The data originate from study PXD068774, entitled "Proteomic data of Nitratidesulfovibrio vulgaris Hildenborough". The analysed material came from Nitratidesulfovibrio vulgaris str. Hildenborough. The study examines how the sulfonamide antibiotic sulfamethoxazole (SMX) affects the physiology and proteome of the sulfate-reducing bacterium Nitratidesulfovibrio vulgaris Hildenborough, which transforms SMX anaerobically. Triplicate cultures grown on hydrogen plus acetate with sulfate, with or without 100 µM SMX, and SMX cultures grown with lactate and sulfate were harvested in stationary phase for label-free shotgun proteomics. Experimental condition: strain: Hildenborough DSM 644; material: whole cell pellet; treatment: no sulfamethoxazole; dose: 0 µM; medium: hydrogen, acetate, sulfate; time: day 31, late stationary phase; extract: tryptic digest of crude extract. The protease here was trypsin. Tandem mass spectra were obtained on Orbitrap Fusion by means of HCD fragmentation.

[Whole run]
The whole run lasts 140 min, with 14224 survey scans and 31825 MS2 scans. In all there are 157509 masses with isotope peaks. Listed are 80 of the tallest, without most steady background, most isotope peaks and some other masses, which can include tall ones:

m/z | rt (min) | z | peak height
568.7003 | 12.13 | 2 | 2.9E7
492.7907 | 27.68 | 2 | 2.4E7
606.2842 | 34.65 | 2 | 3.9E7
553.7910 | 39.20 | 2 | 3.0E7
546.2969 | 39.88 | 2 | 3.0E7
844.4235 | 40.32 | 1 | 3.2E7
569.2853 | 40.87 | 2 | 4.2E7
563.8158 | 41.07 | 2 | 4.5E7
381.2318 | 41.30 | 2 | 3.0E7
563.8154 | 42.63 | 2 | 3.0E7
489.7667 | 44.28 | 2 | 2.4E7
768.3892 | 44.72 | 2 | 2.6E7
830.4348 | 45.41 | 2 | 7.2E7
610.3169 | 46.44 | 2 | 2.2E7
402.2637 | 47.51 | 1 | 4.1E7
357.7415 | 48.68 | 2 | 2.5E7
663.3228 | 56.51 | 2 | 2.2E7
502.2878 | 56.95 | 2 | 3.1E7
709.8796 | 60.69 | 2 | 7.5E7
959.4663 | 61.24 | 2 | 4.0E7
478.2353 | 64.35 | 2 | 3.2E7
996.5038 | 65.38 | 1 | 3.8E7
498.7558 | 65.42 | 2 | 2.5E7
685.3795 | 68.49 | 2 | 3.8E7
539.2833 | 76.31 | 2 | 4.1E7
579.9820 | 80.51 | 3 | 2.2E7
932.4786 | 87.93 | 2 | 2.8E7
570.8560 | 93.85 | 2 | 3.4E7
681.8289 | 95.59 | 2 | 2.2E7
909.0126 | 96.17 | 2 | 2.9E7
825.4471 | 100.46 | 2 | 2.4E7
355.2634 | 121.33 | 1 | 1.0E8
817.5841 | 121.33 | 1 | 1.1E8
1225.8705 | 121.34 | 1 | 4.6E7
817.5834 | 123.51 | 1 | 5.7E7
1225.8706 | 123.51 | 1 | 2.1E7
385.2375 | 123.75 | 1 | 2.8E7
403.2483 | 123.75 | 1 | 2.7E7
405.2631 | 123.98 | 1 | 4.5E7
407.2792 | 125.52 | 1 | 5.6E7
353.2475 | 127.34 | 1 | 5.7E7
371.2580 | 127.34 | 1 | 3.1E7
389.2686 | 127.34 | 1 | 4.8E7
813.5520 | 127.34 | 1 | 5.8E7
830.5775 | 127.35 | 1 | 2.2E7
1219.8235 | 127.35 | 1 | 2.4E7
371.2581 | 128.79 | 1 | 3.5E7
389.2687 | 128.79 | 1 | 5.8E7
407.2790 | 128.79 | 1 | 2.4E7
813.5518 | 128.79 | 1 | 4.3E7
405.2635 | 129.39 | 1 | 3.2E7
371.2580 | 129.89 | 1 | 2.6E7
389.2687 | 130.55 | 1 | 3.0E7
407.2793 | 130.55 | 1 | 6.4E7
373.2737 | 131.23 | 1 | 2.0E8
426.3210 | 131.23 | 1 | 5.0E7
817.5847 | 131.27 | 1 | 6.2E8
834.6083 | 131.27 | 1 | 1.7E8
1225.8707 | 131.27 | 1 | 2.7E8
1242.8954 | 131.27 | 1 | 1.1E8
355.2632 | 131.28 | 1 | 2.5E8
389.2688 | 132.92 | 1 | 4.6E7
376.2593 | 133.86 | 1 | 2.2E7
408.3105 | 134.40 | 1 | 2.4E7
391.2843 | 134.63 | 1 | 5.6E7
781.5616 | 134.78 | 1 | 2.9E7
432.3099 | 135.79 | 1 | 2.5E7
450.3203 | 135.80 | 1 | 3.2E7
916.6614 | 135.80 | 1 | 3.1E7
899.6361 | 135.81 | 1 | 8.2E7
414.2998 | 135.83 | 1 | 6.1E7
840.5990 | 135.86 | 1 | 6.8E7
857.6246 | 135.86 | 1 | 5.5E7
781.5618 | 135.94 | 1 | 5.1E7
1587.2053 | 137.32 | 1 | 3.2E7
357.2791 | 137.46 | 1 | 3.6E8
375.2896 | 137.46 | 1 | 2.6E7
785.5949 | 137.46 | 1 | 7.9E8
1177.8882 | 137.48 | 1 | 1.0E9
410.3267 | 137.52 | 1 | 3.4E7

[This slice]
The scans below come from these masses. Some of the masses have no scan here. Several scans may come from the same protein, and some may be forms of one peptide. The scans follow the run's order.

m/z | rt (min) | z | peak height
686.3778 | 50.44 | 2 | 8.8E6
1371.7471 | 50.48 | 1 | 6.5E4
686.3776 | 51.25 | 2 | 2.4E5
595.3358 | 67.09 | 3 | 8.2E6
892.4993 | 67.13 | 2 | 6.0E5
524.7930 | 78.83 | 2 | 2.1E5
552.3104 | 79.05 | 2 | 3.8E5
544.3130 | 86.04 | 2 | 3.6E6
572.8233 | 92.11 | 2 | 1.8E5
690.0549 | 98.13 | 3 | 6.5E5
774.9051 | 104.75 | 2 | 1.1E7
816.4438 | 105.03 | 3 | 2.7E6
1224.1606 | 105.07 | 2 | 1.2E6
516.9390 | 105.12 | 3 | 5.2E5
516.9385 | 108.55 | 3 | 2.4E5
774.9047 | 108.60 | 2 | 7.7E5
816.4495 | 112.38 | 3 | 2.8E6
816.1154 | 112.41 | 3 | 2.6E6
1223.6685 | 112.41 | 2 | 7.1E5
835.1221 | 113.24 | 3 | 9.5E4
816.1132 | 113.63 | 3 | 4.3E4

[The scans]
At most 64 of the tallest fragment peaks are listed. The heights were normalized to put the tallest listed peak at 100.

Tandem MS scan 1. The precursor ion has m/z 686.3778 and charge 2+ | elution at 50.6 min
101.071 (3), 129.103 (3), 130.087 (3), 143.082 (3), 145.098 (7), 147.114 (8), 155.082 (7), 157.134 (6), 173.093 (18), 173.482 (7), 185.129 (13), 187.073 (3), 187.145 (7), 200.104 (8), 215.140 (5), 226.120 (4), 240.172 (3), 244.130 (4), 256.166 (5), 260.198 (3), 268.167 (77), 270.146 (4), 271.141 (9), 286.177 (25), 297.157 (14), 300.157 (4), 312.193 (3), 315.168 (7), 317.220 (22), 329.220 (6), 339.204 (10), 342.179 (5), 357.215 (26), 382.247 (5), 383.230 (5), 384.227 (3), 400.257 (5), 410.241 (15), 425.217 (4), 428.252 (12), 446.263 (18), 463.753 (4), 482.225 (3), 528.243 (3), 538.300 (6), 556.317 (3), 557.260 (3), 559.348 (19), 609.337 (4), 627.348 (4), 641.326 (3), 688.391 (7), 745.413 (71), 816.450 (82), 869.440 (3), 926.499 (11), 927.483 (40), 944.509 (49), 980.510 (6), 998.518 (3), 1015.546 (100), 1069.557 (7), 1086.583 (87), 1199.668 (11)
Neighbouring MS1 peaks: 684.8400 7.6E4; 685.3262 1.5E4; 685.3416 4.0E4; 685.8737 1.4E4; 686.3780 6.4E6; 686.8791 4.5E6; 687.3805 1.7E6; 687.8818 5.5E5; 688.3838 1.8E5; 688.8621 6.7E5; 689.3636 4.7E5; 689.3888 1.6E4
Candidates:
  ATIAAQAGEIEGLK, probability 99%
Protein: Uncharacterized protein (DVU_0851, Q72DS8)
Fragment matches:
101.071 → Q immonium
129.103 → y1-H2O
130.087 → y1-NH3
143.082 → internal AA
145.098 → a2
147.114 → y1
155.082 → b2-H2O
157.134 → internal IA-CO
173.093 → b2
185.129 → internal IA
187.073 → internal GE
187.145 → internal TI-CO
200.104 → internal AQ
215.140 → internal TI
256.166 → internal IAA
260.198 → y2
268.167 → b3-H2O
271.141 → internal AAQ
286.177 → b3
300.157 → internal GEI
317.220 → y3
329.220 → a4
339.204 → b4-H2O
342.179 → internal AAQA
357.215 → b4
384.227 → internal IAAQ
400.257 → a5
410.241 → b5-H2O
428.252 → b5
446.263 → y4
463.753 → y9-H2O 2+
538.300 → b6-H2O
559.348 → y5
609.337 → b7-H2O
627.348 → b7
688.391 → y6
745.413 → y7
816.450 → y8
926.499 → b10
927.483 → y9-NH3
944.509 → y9
998.518 → y10-NH3
1015.546 → y10
1069.557 → y11-NH3
1086.583 → y11
1199.668 → y12

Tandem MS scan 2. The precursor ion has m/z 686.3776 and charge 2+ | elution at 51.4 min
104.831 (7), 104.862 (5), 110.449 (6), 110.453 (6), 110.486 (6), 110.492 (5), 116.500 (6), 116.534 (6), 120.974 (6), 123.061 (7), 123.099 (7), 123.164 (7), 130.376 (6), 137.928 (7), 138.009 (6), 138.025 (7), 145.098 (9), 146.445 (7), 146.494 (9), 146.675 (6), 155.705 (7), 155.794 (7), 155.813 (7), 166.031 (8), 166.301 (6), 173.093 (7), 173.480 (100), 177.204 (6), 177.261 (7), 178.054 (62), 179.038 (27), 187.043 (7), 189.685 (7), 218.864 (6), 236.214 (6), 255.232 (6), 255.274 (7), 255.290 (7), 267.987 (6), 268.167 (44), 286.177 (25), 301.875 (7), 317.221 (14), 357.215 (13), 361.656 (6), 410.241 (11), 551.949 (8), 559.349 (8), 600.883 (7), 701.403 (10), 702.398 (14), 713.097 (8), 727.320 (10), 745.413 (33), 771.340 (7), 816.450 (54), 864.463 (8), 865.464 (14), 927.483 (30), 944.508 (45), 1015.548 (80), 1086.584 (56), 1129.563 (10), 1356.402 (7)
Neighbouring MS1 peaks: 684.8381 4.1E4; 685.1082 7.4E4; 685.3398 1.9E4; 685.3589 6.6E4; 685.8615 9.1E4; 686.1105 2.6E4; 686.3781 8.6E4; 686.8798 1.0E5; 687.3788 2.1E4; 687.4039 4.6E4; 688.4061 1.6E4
The same precursor as scan 1. The peaks in common include that scan's b4, y3, y5, y7, y8, y9, y10 and y11.
Candidates:
  ATIAAQAGEIEGLK, probability 99%
Protein: Uncharacterized protein (DVU_0851, Q72DS8)
Fragment matches:
145.098 → a2
173.093 → b2
268.167 → b3-H2O
286.177 → b3
317.221 → y3
357.215 → b4
410.241 → b5-H2O
559.349 → y5
745.413 → y7
816.450 → y8
927.483 → y9-NH3
944.508 → y9
1015.548 → y10
1086.584 → y11

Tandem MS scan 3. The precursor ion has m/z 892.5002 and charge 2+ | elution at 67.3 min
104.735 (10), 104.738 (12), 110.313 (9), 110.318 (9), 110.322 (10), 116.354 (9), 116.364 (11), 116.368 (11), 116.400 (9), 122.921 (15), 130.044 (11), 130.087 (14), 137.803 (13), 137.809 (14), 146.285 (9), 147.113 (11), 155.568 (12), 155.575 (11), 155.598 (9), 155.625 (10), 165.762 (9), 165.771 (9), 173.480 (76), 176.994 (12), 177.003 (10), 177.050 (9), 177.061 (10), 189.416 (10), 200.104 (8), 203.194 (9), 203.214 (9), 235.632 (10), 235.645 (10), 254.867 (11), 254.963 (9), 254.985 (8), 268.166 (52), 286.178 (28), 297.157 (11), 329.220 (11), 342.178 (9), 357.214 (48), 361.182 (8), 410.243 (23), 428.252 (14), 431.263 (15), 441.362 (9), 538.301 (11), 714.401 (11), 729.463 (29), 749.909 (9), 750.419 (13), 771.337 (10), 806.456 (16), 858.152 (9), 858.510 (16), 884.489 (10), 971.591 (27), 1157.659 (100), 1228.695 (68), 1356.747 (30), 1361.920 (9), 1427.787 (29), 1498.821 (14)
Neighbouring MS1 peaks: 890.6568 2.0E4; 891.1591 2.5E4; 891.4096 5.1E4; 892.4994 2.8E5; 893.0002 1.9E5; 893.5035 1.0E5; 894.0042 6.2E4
Against scan 1, this peptide measures about 412.24 Da heavier. Recurring here: scan 1's b3, b4, b5 and y1. Moved by the same mass: scan 1's y3 to 729.463 (y7 here), y4 to 858.510 (y8 here), y5 to 971.591 (y9 here), y7 to 1157.659 (y11 here), y8 to 1228.695 (y12 here).
Candidates:
  ATIAAQAGEIEGLKGQVK, probability 99%
Protein: Uncharacterized protein (DVU_0851, Q72DS8)
Fragment matches:
130.087 → y1-NH3
147.113 → y1
200.104 → internal AQ
268.166 → b3-H2O
286.178 → b3
329.220 → a4
342.178 → internal AAQA
357.214 → b4
410.243 → b5-H2O
428.252 → b5
431.263 → y4
538.301 → b6-H2O
714.401 → y14 2+
729.463 → y7
749.909 → y15 2+
806.456 → y16 2+
858.510 → y8
971.591 → y9
1157.659 → y11
1228.695 → y12
1356.747 → y13
1427.787 → y14
1498.821 → y15

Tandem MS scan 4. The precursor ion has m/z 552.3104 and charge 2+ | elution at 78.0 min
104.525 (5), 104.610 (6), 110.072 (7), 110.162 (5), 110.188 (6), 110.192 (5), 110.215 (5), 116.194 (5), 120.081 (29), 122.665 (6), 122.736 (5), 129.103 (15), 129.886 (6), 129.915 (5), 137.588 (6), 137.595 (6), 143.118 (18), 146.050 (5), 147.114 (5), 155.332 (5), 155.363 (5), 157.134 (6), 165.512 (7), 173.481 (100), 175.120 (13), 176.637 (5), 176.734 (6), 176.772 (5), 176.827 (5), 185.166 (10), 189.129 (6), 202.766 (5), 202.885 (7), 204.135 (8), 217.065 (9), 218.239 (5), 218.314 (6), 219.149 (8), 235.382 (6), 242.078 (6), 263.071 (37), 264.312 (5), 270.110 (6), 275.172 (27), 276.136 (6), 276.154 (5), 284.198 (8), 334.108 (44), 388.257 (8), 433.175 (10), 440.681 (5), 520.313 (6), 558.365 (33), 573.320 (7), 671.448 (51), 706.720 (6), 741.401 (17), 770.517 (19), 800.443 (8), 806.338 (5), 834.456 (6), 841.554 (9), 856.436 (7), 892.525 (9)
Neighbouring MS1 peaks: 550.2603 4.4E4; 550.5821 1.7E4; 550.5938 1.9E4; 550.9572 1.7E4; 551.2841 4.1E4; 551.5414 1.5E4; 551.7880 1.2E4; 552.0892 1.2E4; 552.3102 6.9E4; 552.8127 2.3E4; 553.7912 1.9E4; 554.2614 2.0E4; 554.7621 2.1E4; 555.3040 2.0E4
Candidates:
  M(ox)DAVLGLIAGK, probability 99%
Protein: Uncharacterized protein (DVU_0851, Q72DS8)
Fragment matches:
129.103 → y1-H2O
147.114 → y1
204.135 → y2
263.071 → b2
270.110 → b3-CH4SO
275.172 → y3
284.198 → internal AVL
334.108 → b3
388.257 → y4
433.175 → b4
520.313 → parent-CH4SO 2+
558.365 → y6
671.448 → y7
770.517 → y8
841.554 → y9

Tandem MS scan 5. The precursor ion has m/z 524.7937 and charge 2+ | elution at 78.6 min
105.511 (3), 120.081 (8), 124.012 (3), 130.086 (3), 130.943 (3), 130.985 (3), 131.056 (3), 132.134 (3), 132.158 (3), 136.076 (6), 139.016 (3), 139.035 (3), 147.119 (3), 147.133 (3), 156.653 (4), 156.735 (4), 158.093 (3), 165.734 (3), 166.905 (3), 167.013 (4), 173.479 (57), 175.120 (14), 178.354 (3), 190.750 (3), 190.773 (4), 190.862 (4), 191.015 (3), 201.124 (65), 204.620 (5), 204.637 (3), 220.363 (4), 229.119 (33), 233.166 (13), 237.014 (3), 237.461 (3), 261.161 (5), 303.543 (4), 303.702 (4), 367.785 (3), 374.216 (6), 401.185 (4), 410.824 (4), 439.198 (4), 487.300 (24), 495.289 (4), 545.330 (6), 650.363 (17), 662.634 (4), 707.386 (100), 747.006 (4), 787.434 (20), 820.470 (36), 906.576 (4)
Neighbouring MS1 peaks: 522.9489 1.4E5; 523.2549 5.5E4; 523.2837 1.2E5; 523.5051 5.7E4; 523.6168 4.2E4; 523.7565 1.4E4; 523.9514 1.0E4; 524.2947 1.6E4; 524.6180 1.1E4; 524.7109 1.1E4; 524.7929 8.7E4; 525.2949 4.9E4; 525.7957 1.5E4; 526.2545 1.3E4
Candidates:
  DLLGYLAQR, probability 99%
Protein: Uncharacterized protein (DVU_0851, Q72DS8)
Fragment matches:
136.076 → Y immonium
158.093 → y1-NH3
175.120 → y1
201.124 → a2
229.119 → b2
374.216 → y3
487.300 → y4
650.363 → y5
707.386 → y6
820.470 → y7

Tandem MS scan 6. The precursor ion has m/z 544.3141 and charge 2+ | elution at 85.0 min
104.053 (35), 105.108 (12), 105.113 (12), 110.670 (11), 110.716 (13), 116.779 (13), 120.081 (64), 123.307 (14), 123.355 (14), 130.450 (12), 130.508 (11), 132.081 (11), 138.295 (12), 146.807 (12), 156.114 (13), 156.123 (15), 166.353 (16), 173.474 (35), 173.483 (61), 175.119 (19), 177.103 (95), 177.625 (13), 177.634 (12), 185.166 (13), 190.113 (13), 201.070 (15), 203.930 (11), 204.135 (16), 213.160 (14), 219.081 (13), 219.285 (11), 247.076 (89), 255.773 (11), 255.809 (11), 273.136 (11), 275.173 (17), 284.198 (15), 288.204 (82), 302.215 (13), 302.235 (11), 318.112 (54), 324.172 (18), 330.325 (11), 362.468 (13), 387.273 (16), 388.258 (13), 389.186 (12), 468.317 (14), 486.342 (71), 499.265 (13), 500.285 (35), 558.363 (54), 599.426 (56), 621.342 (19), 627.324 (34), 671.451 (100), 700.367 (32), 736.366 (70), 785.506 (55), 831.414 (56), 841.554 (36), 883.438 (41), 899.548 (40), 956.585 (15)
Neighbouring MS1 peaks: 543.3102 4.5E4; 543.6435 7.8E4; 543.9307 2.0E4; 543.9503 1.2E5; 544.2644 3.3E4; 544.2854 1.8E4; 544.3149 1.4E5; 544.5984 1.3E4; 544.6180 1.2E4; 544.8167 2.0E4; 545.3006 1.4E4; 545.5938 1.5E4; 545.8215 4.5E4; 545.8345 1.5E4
Against scan 4, this peptide measures about 15.99 Da lighter. The peaks in common include scan 4's y2, y3, y4, y6, y7 and y9. Moved by the same mass: scan 4's b2 to 247.076, b3 to 318.112.
Candidates:
  MDAVLGLIAGK, probability 99%
Protein: Uncharacterized protein (DVU_0851, Q72DS8)
Fragment matches:
104.053 → M immonium
204.135 → y2
219.081 → a2
247.076 → b2
275.173 → y3
284.198 → internal AVL
318.112 → b3
388.258 → y4
558.363 → y6
671.451 → y7
700.367 → b7
841.554 → y9
956.585 → y10
Apparently also in the isolation window: NRIDQFGVAEPDIR/3 at m/z 543.95, with y1 175.119, y2 288.204, b4 499.265, y4 500.285, b5 627.324, b7 831.414

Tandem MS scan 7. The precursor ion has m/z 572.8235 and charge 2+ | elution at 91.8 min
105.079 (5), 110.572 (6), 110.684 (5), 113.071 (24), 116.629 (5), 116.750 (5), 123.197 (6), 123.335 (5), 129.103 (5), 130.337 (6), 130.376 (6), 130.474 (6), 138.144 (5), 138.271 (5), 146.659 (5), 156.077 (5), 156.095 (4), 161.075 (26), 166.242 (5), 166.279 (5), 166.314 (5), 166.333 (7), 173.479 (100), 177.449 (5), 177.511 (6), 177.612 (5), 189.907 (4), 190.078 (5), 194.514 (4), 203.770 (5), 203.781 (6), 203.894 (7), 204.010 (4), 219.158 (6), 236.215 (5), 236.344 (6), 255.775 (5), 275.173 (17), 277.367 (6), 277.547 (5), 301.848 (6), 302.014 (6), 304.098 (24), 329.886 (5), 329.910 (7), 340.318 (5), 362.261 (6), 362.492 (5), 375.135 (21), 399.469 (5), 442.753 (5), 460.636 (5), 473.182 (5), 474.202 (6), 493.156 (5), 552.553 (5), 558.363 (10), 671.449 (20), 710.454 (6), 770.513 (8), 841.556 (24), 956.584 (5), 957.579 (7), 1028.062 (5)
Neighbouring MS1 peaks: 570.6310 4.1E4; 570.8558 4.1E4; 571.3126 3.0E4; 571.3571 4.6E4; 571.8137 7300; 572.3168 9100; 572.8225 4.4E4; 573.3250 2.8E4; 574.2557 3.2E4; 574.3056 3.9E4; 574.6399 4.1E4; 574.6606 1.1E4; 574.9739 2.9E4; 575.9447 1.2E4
Relative to scan 6, the neutral mass is about 57.02 Da heavier. The peaks in common include that scan's y3, y6, y7, y9 and y10. Shifted by that mass: scan 6's b2 to 304.098, b3 to 375.135.
Candidates:
  (cam)-MDAVLGLIAGK, probability 85%
Protein: Uncharacterized protein (DVU_0851, Q72DS8)
Fragment matches:
129.103 → y1-H2O
161.075 → a1
275.173 → y3
304.098 → b2
375.135 → b3
474.202 → b4
558.363 → y6
671.449 → y7
770.513 → y8
841.556 → y9
956.584 → y10

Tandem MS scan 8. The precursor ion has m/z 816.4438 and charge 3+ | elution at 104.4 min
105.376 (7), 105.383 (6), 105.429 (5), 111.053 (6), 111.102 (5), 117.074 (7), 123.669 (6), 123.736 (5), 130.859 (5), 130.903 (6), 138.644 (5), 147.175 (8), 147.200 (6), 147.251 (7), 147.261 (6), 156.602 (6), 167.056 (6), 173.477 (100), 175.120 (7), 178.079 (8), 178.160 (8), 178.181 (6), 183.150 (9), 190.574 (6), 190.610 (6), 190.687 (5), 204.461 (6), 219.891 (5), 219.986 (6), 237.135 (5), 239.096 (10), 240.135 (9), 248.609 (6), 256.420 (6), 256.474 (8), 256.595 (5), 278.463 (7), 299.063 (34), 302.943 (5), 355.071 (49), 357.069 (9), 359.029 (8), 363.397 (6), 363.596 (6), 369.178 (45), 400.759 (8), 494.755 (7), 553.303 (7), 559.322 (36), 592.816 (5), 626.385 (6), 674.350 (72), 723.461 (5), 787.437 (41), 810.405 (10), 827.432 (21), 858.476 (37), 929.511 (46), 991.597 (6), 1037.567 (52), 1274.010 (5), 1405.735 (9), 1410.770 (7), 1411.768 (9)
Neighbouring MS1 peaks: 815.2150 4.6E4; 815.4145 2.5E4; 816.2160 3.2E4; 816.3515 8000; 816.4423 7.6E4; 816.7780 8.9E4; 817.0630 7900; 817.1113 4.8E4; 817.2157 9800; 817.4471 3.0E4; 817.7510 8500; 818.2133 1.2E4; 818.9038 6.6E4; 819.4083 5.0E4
Candidates:
  LGDNVSLQPIPAAELAAIN(deam)GVLDR, probability 90%
Protein: Uncharacterized protein (DVU_0851, Q72DS8)
Fragment matches:
175.120 → y1
240.135 → internal PAA
369.178 → internal PAAE
553.303 → internal PAAELA
559.322 → y5
674.350 → y6
787.437 → y7
810.405 → b8-NH3
827.432 → b8
858.476 → y8
929.511 → y9
1037.567 → b10
1405.735 → b14
1410.770 → y14
1411.768 → y14 M+1

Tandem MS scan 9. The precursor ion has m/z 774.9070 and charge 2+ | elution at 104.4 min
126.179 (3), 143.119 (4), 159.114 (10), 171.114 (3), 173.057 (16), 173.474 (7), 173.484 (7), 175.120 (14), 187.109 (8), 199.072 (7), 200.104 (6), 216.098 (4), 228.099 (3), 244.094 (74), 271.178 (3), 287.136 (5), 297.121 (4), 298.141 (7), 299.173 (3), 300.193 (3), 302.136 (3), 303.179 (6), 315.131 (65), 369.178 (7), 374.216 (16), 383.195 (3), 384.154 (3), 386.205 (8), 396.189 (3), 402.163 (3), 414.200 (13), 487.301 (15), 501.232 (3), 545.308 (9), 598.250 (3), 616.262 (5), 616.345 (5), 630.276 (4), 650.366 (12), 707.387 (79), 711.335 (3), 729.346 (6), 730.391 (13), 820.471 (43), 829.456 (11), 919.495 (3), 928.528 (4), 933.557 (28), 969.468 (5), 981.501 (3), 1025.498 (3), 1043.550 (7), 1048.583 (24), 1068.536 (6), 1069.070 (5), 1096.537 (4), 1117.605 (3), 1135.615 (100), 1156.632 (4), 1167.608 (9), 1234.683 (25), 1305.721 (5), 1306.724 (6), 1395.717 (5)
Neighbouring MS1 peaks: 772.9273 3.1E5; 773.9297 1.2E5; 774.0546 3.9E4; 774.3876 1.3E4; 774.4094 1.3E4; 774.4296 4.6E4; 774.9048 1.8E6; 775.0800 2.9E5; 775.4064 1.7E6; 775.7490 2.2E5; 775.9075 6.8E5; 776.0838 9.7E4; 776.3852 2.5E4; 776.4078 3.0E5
Relative to scan 5, the neutral mass is about 500.23 Da heavier. Recurring here: that scan's y1, y3, y4, y5, y6 and y7. Shifted by that mass: scan 5's b2 to 729.346 (b8 here).
Candidates:
  N(deam)GAAVSDLLGYLAQR, probability 99%
Protein: Uncharacterized protein (DVU_0851, Q72DS8)
Fragment matches:
143.119 → internal AV-CO
159.114 → internal VS-CO
171.114 → internal AV
173.057 → b2
175.120 → y1
187.109 → internal VS
200.104 → internal AQ
216.098 → a3
244.094 → b3
287.136 → a4
297.121 → b4-H2O
299.173 → internal GAAV
302.136 → internal VSD
303.179 → y2
315.131 → b4
374.216 → y3
386.205 → a5
396.189 → b5-H2O
414.200 → b5
487.301 → y4
501.232 → b6
598.250 → b7-H2O
616.262 → b7
650.366 → y5
707.387 → y6
711.335 → b8-H2O
729.346 → b8
820.471 → y7
933.557 → y8
1048.583 → y9
1117.605 → y10-H2O
1135.615 → y10
1234.683 → y11
1305.721 → y12
1306.724 → y12 M+1

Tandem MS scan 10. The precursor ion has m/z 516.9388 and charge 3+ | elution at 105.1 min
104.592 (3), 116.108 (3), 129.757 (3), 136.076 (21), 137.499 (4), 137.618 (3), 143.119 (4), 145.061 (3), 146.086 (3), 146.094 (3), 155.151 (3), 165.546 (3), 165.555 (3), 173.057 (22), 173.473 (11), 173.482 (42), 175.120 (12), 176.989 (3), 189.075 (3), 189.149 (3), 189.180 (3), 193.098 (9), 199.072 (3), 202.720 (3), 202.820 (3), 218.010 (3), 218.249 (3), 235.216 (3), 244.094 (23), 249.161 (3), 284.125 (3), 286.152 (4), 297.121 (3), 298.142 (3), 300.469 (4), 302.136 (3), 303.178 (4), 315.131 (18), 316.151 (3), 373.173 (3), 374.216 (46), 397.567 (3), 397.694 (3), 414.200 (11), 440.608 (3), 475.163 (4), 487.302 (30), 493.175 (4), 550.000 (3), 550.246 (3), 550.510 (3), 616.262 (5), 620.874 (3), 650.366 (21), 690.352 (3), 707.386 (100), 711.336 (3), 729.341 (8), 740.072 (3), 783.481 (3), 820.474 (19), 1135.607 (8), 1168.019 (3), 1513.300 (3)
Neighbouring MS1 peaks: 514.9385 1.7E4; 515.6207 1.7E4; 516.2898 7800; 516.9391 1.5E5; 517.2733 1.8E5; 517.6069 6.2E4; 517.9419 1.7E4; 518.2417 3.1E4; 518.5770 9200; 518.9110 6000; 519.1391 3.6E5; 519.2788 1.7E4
The same neutral mass as scan 9, in a different charge state. Shared peaks include that scan's y1, y2, y3, y4, y5, y6, y7 and y10.
Candidates:
  N(deam)GAAVSDLLGYLAQR, probability 99%
Protein: Uncharacterized protein (DVU_0851, Q72DS8)
Fragment matches:
136.076 → Y immonium
145.061 → a2
173.057 → b2
175.120 → y1
244.094 → b3
284.125 → internal VSD-H2O
286.152 → y2-NH3
297.121 → b4-H2O
298.142 → internal SDL-H2O
302.136 → internal VSD
303.178 → y2
315.131 → b4
316.151 → internal SDL
373.173 → internal AVSD
374.216 → y3
414.200 → b5
487.302 → y4
616.262 → b7
650.366 → y5
690.352 → y6-NH3
707.386 → y6
711.336 → b8-H2O
729.341 → b8
820.474 → y7
1135.607 → y10

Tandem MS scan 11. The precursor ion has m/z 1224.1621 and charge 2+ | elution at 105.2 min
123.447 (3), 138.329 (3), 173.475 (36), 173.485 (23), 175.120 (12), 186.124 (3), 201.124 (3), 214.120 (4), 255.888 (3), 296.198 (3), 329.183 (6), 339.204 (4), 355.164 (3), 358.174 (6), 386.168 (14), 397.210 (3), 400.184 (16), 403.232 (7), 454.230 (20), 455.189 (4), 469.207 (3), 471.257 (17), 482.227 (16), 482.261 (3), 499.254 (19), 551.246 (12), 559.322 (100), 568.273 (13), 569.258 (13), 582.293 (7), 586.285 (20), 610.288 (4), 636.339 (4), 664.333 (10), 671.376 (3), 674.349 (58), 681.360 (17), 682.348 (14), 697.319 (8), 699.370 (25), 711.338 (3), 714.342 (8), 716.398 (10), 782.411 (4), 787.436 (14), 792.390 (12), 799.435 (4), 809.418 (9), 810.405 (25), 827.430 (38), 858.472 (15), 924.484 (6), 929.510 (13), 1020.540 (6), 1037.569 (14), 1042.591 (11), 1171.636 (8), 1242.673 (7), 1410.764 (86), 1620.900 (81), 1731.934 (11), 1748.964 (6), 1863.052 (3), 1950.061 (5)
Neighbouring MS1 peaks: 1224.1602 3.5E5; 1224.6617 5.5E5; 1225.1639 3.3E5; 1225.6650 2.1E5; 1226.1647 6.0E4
Same neutral mass as scan 8, at another charge. Shared peaks include scan 8's b10, y1, y5, y6, y7, y8, y9 and y14.
Candidates:
  LGDNVSLQPIPAAELAAIN(deam)GVLDR, probability 99%
Protein: Uncharacterized protein (DVU_0851, Q72DS8)
Fragment matches:
175.120 → y1
186.124 → internal NV-CO
201.124 → internal SL
214.120 → internal NV
329.183 → internal SLQ
339.204 → internal LQP
386.168 → internal GDNV
400.184 → b4
403.232 → y3
471.257 → a5
482.227 → b5-NH3
482.261 → internal PAAEL
499.254 → b5
559.322 → y5
568.273 → b6-H2O
569.258 → b6-NH3
586.285 → b6
671.376 → a7
674.349 → y6
681.360 → b7-H2O
682.348 → b7-NH3
699.370 → b7
787.436 → y7
799.435 → a8
809.418 → b8-H2O
810.405 → b8-NH3
827.430 → b8
858.472 → y8
924.484 → b9
929.510 → y9
1020.540 → b10-NH3
1037.569 → b10
1042.591 → y10
1171.636 → y11
1242.673 → y12
1410.764 → y14
1620.900 → y16
1731.934 → y17-NH3
1748.964 → y17

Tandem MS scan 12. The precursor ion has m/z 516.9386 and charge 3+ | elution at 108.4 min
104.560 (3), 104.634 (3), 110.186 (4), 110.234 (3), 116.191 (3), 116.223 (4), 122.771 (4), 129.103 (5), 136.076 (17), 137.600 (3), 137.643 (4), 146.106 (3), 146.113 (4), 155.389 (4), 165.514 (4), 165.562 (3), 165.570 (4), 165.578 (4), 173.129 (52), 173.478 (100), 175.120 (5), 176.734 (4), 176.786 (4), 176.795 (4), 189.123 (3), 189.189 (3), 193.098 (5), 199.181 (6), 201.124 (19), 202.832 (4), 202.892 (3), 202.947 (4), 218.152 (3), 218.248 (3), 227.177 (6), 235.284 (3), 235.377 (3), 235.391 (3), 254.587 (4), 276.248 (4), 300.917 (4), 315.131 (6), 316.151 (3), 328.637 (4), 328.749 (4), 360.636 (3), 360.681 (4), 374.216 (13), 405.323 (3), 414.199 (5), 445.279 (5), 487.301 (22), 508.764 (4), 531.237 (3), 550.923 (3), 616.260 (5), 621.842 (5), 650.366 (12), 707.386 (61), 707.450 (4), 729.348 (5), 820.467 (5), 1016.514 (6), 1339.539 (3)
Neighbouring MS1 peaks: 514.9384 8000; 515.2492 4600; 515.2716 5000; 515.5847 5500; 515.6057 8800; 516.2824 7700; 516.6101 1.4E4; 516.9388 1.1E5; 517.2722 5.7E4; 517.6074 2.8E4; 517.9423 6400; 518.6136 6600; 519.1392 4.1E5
The same precursor as scan 10, but 3 min later. The peaks in common include that scan's b7, b8, y1, y3, y4, y5, y6 and y7.
Candidates:
  N(deam)GAAVSDLLGYLAQR, probability 95%
Protein: Uncharacterized protein (DVU_0851, Q72DS8)
Fragment matches:
136.076 → Y immonium
175.120 → y1
315.131 → b4
316.151 → internal SDL
374.216 → y3
414.199 → b5
487.301 → y4
616.260 → b7
650.366 → y5
707.386 → y6
729.348 → b8
820.467 → y7

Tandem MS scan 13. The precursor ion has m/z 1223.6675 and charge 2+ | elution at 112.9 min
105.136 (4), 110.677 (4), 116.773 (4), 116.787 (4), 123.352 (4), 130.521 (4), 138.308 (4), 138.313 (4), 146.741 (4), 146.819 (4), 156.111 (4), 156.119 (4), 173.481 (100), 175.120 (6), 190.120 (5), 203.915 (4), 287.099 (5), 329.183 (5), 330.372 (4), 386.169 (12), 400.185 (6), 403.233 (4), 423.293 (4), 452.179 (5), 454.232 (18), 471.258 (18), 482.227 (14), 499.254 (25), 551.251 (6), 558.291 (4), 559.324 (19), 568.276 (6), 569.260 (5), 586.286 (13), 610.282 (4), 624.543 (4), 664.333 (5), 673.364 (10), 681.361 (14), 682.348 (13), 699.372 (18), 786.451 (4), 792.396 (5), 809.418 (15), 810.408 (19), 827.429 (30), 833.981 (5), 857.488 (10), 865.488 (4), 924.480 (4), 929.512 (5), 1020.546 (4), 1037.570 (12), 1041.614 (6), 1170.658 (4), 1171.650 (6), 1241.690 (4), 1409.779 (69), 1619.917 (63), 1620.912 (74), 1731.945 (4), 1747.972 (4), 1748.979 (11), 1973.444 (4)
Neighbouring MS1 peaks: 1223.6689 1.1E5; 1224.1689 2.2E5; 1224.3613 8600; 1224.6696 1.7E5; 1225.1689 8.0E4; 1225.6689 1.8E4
Compared with scan 8, the neutral mass is about 0.99 Da lighter. Shared peaks include scan 8's b8, b10, y1 and y5. Moved by the same mass: scan 8's y6 to 673.364, y7 to 786.451, y8 to 857.488, y14 to 1409.779.
Candidates:
  LGDNVSLQPIPAAELAAINGVLDR, probability 99%
Protein: Uncharacterized protein (DVU_0851, Q72DS8)
Fragment matches:
175.120 → y1
287.099 → internal GDN
329.183 → internal SLQ
386.169 → internal GDNV
400.185 → b4
403.233 → y3
471.258 → a5
482.227 → b5-NH3
499.254 → b5
558.291 → a6
559.324 → y5
568.276 → b6-H2O
569.260 → b6-NH3
586.286 → b6
673.364 → y6
681.361 → b7-H2O
682.348 → b7-NH3
699.372 → b7
786.451 → y7
809.418 → b8-H2O
810.408 → b8-NH3
827.429 → b8
857.488 → y8
865.488 → y17-H2O 2+
924.480 → b9
1020.546 → b10-NH3
1037.570 → b10
1041.614 → y10
1170.658 → y11
1241.690 → y12
1409.779 → y14
1619.917 → y16
1620.912 → y16 M+1
1747.972 → y17

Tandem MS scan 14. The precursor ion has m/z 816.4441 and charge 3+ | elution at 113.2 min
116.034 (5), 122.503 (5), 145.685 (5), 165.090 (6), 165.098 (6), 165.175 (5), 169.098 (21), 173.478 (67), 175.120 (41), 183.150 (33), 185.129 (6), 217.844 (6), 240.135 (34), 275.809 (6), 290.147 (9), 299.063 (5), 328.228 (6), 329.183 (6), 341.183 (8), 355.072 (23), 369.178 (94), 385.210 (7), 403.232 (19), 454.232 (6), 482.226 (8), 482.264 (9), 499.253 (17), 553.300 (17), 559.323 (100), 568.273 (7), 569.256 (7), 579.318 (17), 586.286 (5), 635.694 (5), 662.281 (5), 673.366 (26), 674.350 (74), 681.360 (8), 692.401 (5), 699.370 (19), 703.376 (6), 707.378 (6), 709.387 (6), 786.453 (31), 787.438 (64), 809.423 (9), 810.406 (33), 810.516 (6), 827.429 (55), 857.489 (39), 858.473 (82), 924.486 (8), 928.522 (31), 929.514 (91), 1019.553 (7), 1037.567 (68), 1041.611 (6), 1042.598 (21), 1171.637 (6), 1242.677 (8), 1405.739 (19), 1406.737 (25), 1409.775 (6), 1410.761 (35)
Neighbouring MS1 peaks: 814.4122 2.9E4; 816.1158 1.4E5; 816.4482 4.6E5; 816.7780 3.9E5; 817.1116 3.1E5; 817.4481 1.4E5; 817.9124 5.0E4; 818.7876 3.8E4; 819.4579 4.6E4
Same neutral mass as scan 11, at another charge, but 8 min later. Shared peaks include scan 11's y6, y7, y8, y9, y10, y11, y12 and y14.
Candidates:
  LGDNVSLQPIPAAELAAIN(deam)GVLDR, probability 98%
Protein: Uncharacterized protein (DVU_0851, Q72DS8)
Fragment matches:
169.098 → internal PA
175.120 → y1
185.129 → internal LA
240.135 → internal PAA
290.147 → y2
329.183 → internal SLQ
369.178 → internal PAAE
385.210 → internal AAEL
403.232 → y3
482.226 → b5-NH3
482.264 → internal PAAEL
499.253 → b5
553.300 → internal PAAELA
559.323 → y5
568.273 → b6-H2O
569.256 → b6-NH3
579.318 → internal PIPAAE
586.286 → b6
674.350 → y6
681.360 → b7-H2O
699.370 → b7
787.438 → y7
809.423 → b8-H2O
810.406 → b8-NH3
827.429 → b8
858.473 → y8
924.486 → b9
929.514 → y9
1019.553 → b10-H2O
1037.567 → b10
1042.598 → y10
1171.637 → y11
1242.677 → y12
1405.739 → b14
1406.737 → b14 M+1
1410.761 → y14

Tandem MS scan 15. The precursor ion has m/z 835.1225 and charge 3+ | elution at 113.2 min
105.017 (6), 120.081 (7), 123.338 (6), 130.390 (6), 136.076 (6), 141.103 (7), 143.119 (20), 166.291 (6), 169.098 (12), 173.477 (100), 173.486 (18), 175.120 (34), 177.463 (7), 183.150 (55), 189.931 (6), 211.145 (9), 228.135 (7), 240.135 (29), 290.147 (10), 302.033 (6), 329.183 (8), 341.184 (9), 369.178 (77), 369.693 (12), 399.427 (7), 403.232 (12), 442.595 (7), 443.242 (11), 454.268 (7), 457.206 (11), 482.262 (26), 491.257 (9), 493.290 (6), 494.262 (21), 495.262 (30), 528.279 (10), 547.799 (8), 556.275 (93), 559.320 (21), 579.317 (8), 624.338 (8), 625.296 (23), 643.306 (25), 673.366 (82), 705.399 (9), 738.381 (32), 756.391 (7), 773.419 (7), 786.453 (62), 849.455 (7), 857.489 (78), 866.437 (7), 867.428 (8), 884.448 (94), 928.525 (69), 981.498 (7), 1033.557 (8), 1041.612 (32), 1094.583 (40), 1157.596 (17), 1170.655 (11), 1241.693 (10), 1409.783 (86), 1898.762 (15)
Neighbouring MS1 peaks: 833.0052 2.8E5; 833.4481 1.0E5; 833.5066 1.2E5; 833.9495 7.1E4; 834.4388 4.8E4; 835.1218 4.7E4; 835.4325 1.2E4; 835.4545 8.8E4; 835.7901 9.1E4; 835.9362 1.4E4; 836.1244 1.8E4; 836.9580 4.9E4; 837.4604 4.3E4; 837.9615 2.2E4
Against scan 13, the neutral mass is about 57.03 Da heavier. Recurring here: that scan's y5, y6, y7, y8, y10, y11, y12 and y14. Shifted by that mass: that scan's b4 to 457.206, b5 to 556.275, b6 to 643.306, b7 to 756.391, b8 to 884.448.
Candidates:
  (cam)-LGDNVSLQPIPAAELAAINGVLDR, probability 55%
Protein: Uncharacterized protein (DVU_0851, Q72DS8), if the peptide is right
Fragment matches:
141.103 → internal PA-CO
143.119 → a1
169.098 → internal PA
175.120 → y1
183.150 → internal PI-CO
211.145 → internal PI
228.135 → b2
240.135 → internal PAA
290.147 → y2
329.183 → internal SLQ
369.178 → internal PAAE
403.232 → y3
457.206 → b4
482.262 → internal PAAEL
528.279 → a5
556.275 → b5
559.320 → y5
579.317 → internal PIPAAE
625.296 → b6-H2O
643.306 → b6
673.366 → y6
705.399 → y14 2+
738.381 → b7-H2O
756.391 → b7
786.453 → y7
857.489 → y8
866.437 → b8-H2O
867.428 → b8-NH3
884.448 → b8
928.525 → y9
981.498 → b9
1041.612 → y10
1094.583 → b10
1170.655 → y11
1241.693 → y12
1409.783 → y14

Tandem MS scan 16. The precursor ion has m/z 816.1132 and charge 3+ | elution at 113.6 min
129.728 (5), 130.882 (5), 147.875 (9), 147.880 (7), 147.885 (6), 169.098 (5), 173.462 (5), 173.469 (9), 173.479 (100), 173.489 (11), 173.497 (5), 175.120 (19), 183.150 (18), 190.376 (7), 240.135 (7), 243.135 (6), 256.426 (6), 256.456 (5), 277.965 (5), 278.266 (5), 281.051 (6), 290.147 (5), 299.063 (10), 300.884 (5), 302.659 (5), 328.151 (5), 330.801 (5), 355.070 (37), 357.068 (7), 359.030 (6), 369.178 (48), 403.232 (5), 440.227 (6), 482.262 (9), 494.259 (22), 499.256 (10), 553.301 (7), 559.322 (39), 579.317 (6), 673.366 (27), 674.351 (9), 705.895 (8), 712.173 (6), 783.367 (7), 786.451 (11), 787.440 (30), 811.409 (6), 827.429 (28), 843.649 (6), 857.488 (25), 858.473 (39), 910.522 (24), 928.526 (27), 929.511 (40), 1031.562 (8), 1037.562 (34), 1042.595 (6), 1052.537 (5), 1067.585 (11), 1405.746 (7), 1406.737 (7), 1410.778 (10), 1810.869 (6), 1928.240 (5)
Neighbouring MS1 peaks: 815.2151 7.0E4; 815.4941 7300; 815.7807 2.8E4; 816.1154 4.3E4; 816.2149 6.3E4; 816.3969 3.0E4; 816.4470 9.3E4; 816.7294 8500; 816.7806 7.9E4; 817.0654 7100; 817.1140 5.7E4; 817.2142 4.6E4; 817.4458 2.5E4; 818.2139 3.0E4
Same neutral mass as scan 13, at another charge. Shared peaks include scan 13's b8, b10, y1, y3, y5, y6, y7 and y8.
Candidates:
  LGDNVSLQPIPAAELAAINGVLDR, probability 99%
Protein: Uncharacterized protein (DVU_0851, Q72DS8)
Fragment matches:
175.120 → y1
240.135 → internal PAA
290.147 → y2
369.178 → internal PAAE
403.232 → y3
482.262 → internal PAAEL
499.256 → b5
553.301 → internal PAAELA
559.322 → y5
579.317 → internal PIPAAE
673.366 → y6
786.451 → y7
827.429 → b8
857.488 → y8
910.522 → y9-H2O
928.526 → y9
1037.562 → b10
1405.746 → b14

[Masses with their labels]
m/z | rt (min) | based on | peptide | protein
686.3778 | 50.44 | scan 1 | ATIAAQAGEIEGLK | Uncharacterized protein (Q72DS8)
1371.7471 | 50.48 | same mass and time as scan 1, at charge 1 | ATIAAQAGEIEGLK | Uncharacterized protein (Q72DS8)
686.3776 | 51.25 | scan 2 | ATIAAQAGEIEGLK | Uncharacterized protein (Q72DS8)
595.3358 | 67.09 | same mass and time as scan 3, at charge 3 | ATIAAQAGEIEGLKGQVK | Uncharacterized protein (Q72DS8)
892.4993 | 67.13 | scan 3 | ATIAAQAGEIEGLKGQVK | Uncharacterized protein (Q72DS8)
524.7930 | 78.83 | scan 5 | DLLGYLAQR | Uncharacterized protein (Q72DS8)
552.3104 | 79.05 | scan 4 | M(ox)DAVLGLIAGK | Uncharacterized protein (Q72DS8)
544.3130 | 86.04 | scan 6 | MDAVLGLIAGK | Uncharacterized protein (Q72DS8)
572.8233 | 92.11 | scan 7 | (cam)-MDAVLGLIAGK | Uncharacterized protein (Q72DS8)
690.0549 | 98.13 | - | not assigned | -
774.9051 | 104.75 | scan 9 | N(deam)GAAVSDLLGYLAQR | Uncharacterized protein (Q72DS8)
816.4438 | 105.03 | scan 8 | LGDNVSLQPIPAAELAAIN(deam)GVLDR | Uncharacterized protein (Q72DS8)
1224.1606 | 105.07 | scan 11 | LGDNVSLQPIPAAELAAIN(deam)GVLDR | Uncharacterized protein (Q72DS8)
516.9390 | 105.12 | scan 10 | N(deam)GAAVSDLLGYLAQR | Uncharacterized protein (Q72DS8)
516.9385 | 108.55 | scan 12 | N(deam)GAAVSDLLGYLAQR | Uncharacterized protein (Q72DS8)
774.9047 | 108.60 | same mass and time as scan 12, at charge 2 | N(deam)GAAVSDLLGYLAQR | Uncharacterized protein (Q72DS8)
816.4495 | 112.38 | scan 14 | LGDNVSLQPIPAAELAAIN(deam)GVLDR | Uncharacterized protein (Q72DS8)
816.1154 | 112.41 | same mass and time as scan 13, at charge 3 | LGDNVSLQPIPAAELAAINGVLDR | Uncharacterized protein (Q72DS8)
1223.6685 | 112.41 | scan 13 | LGDNVSLQPIPAAELAAINGVLDR | Uncharacterized protein (Q72DS8)
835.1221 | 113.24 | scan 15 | (cam)-LGDNVSLQPIPAAELAAINGVLDR (uncertain) | Uncharacterized protein (Q72DS8), if the peptide is right
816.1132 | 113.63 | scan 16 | LGDNVSLQPIPAAELAAINGVLDR | Uncharacterized protein (Q72DS8)

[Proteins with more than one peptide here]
- Scans 1, 2, 3, 4, 5, 6, 7, 8, 9, 10, 11, 12, 13, 14 and 16: 6 peptides of Uncharacterized protein (DVU_0851, Q72DS8). These scans cover residues 11-36, 83-106 and 112-129 of its 248 residues. Scan 15 may belong here too.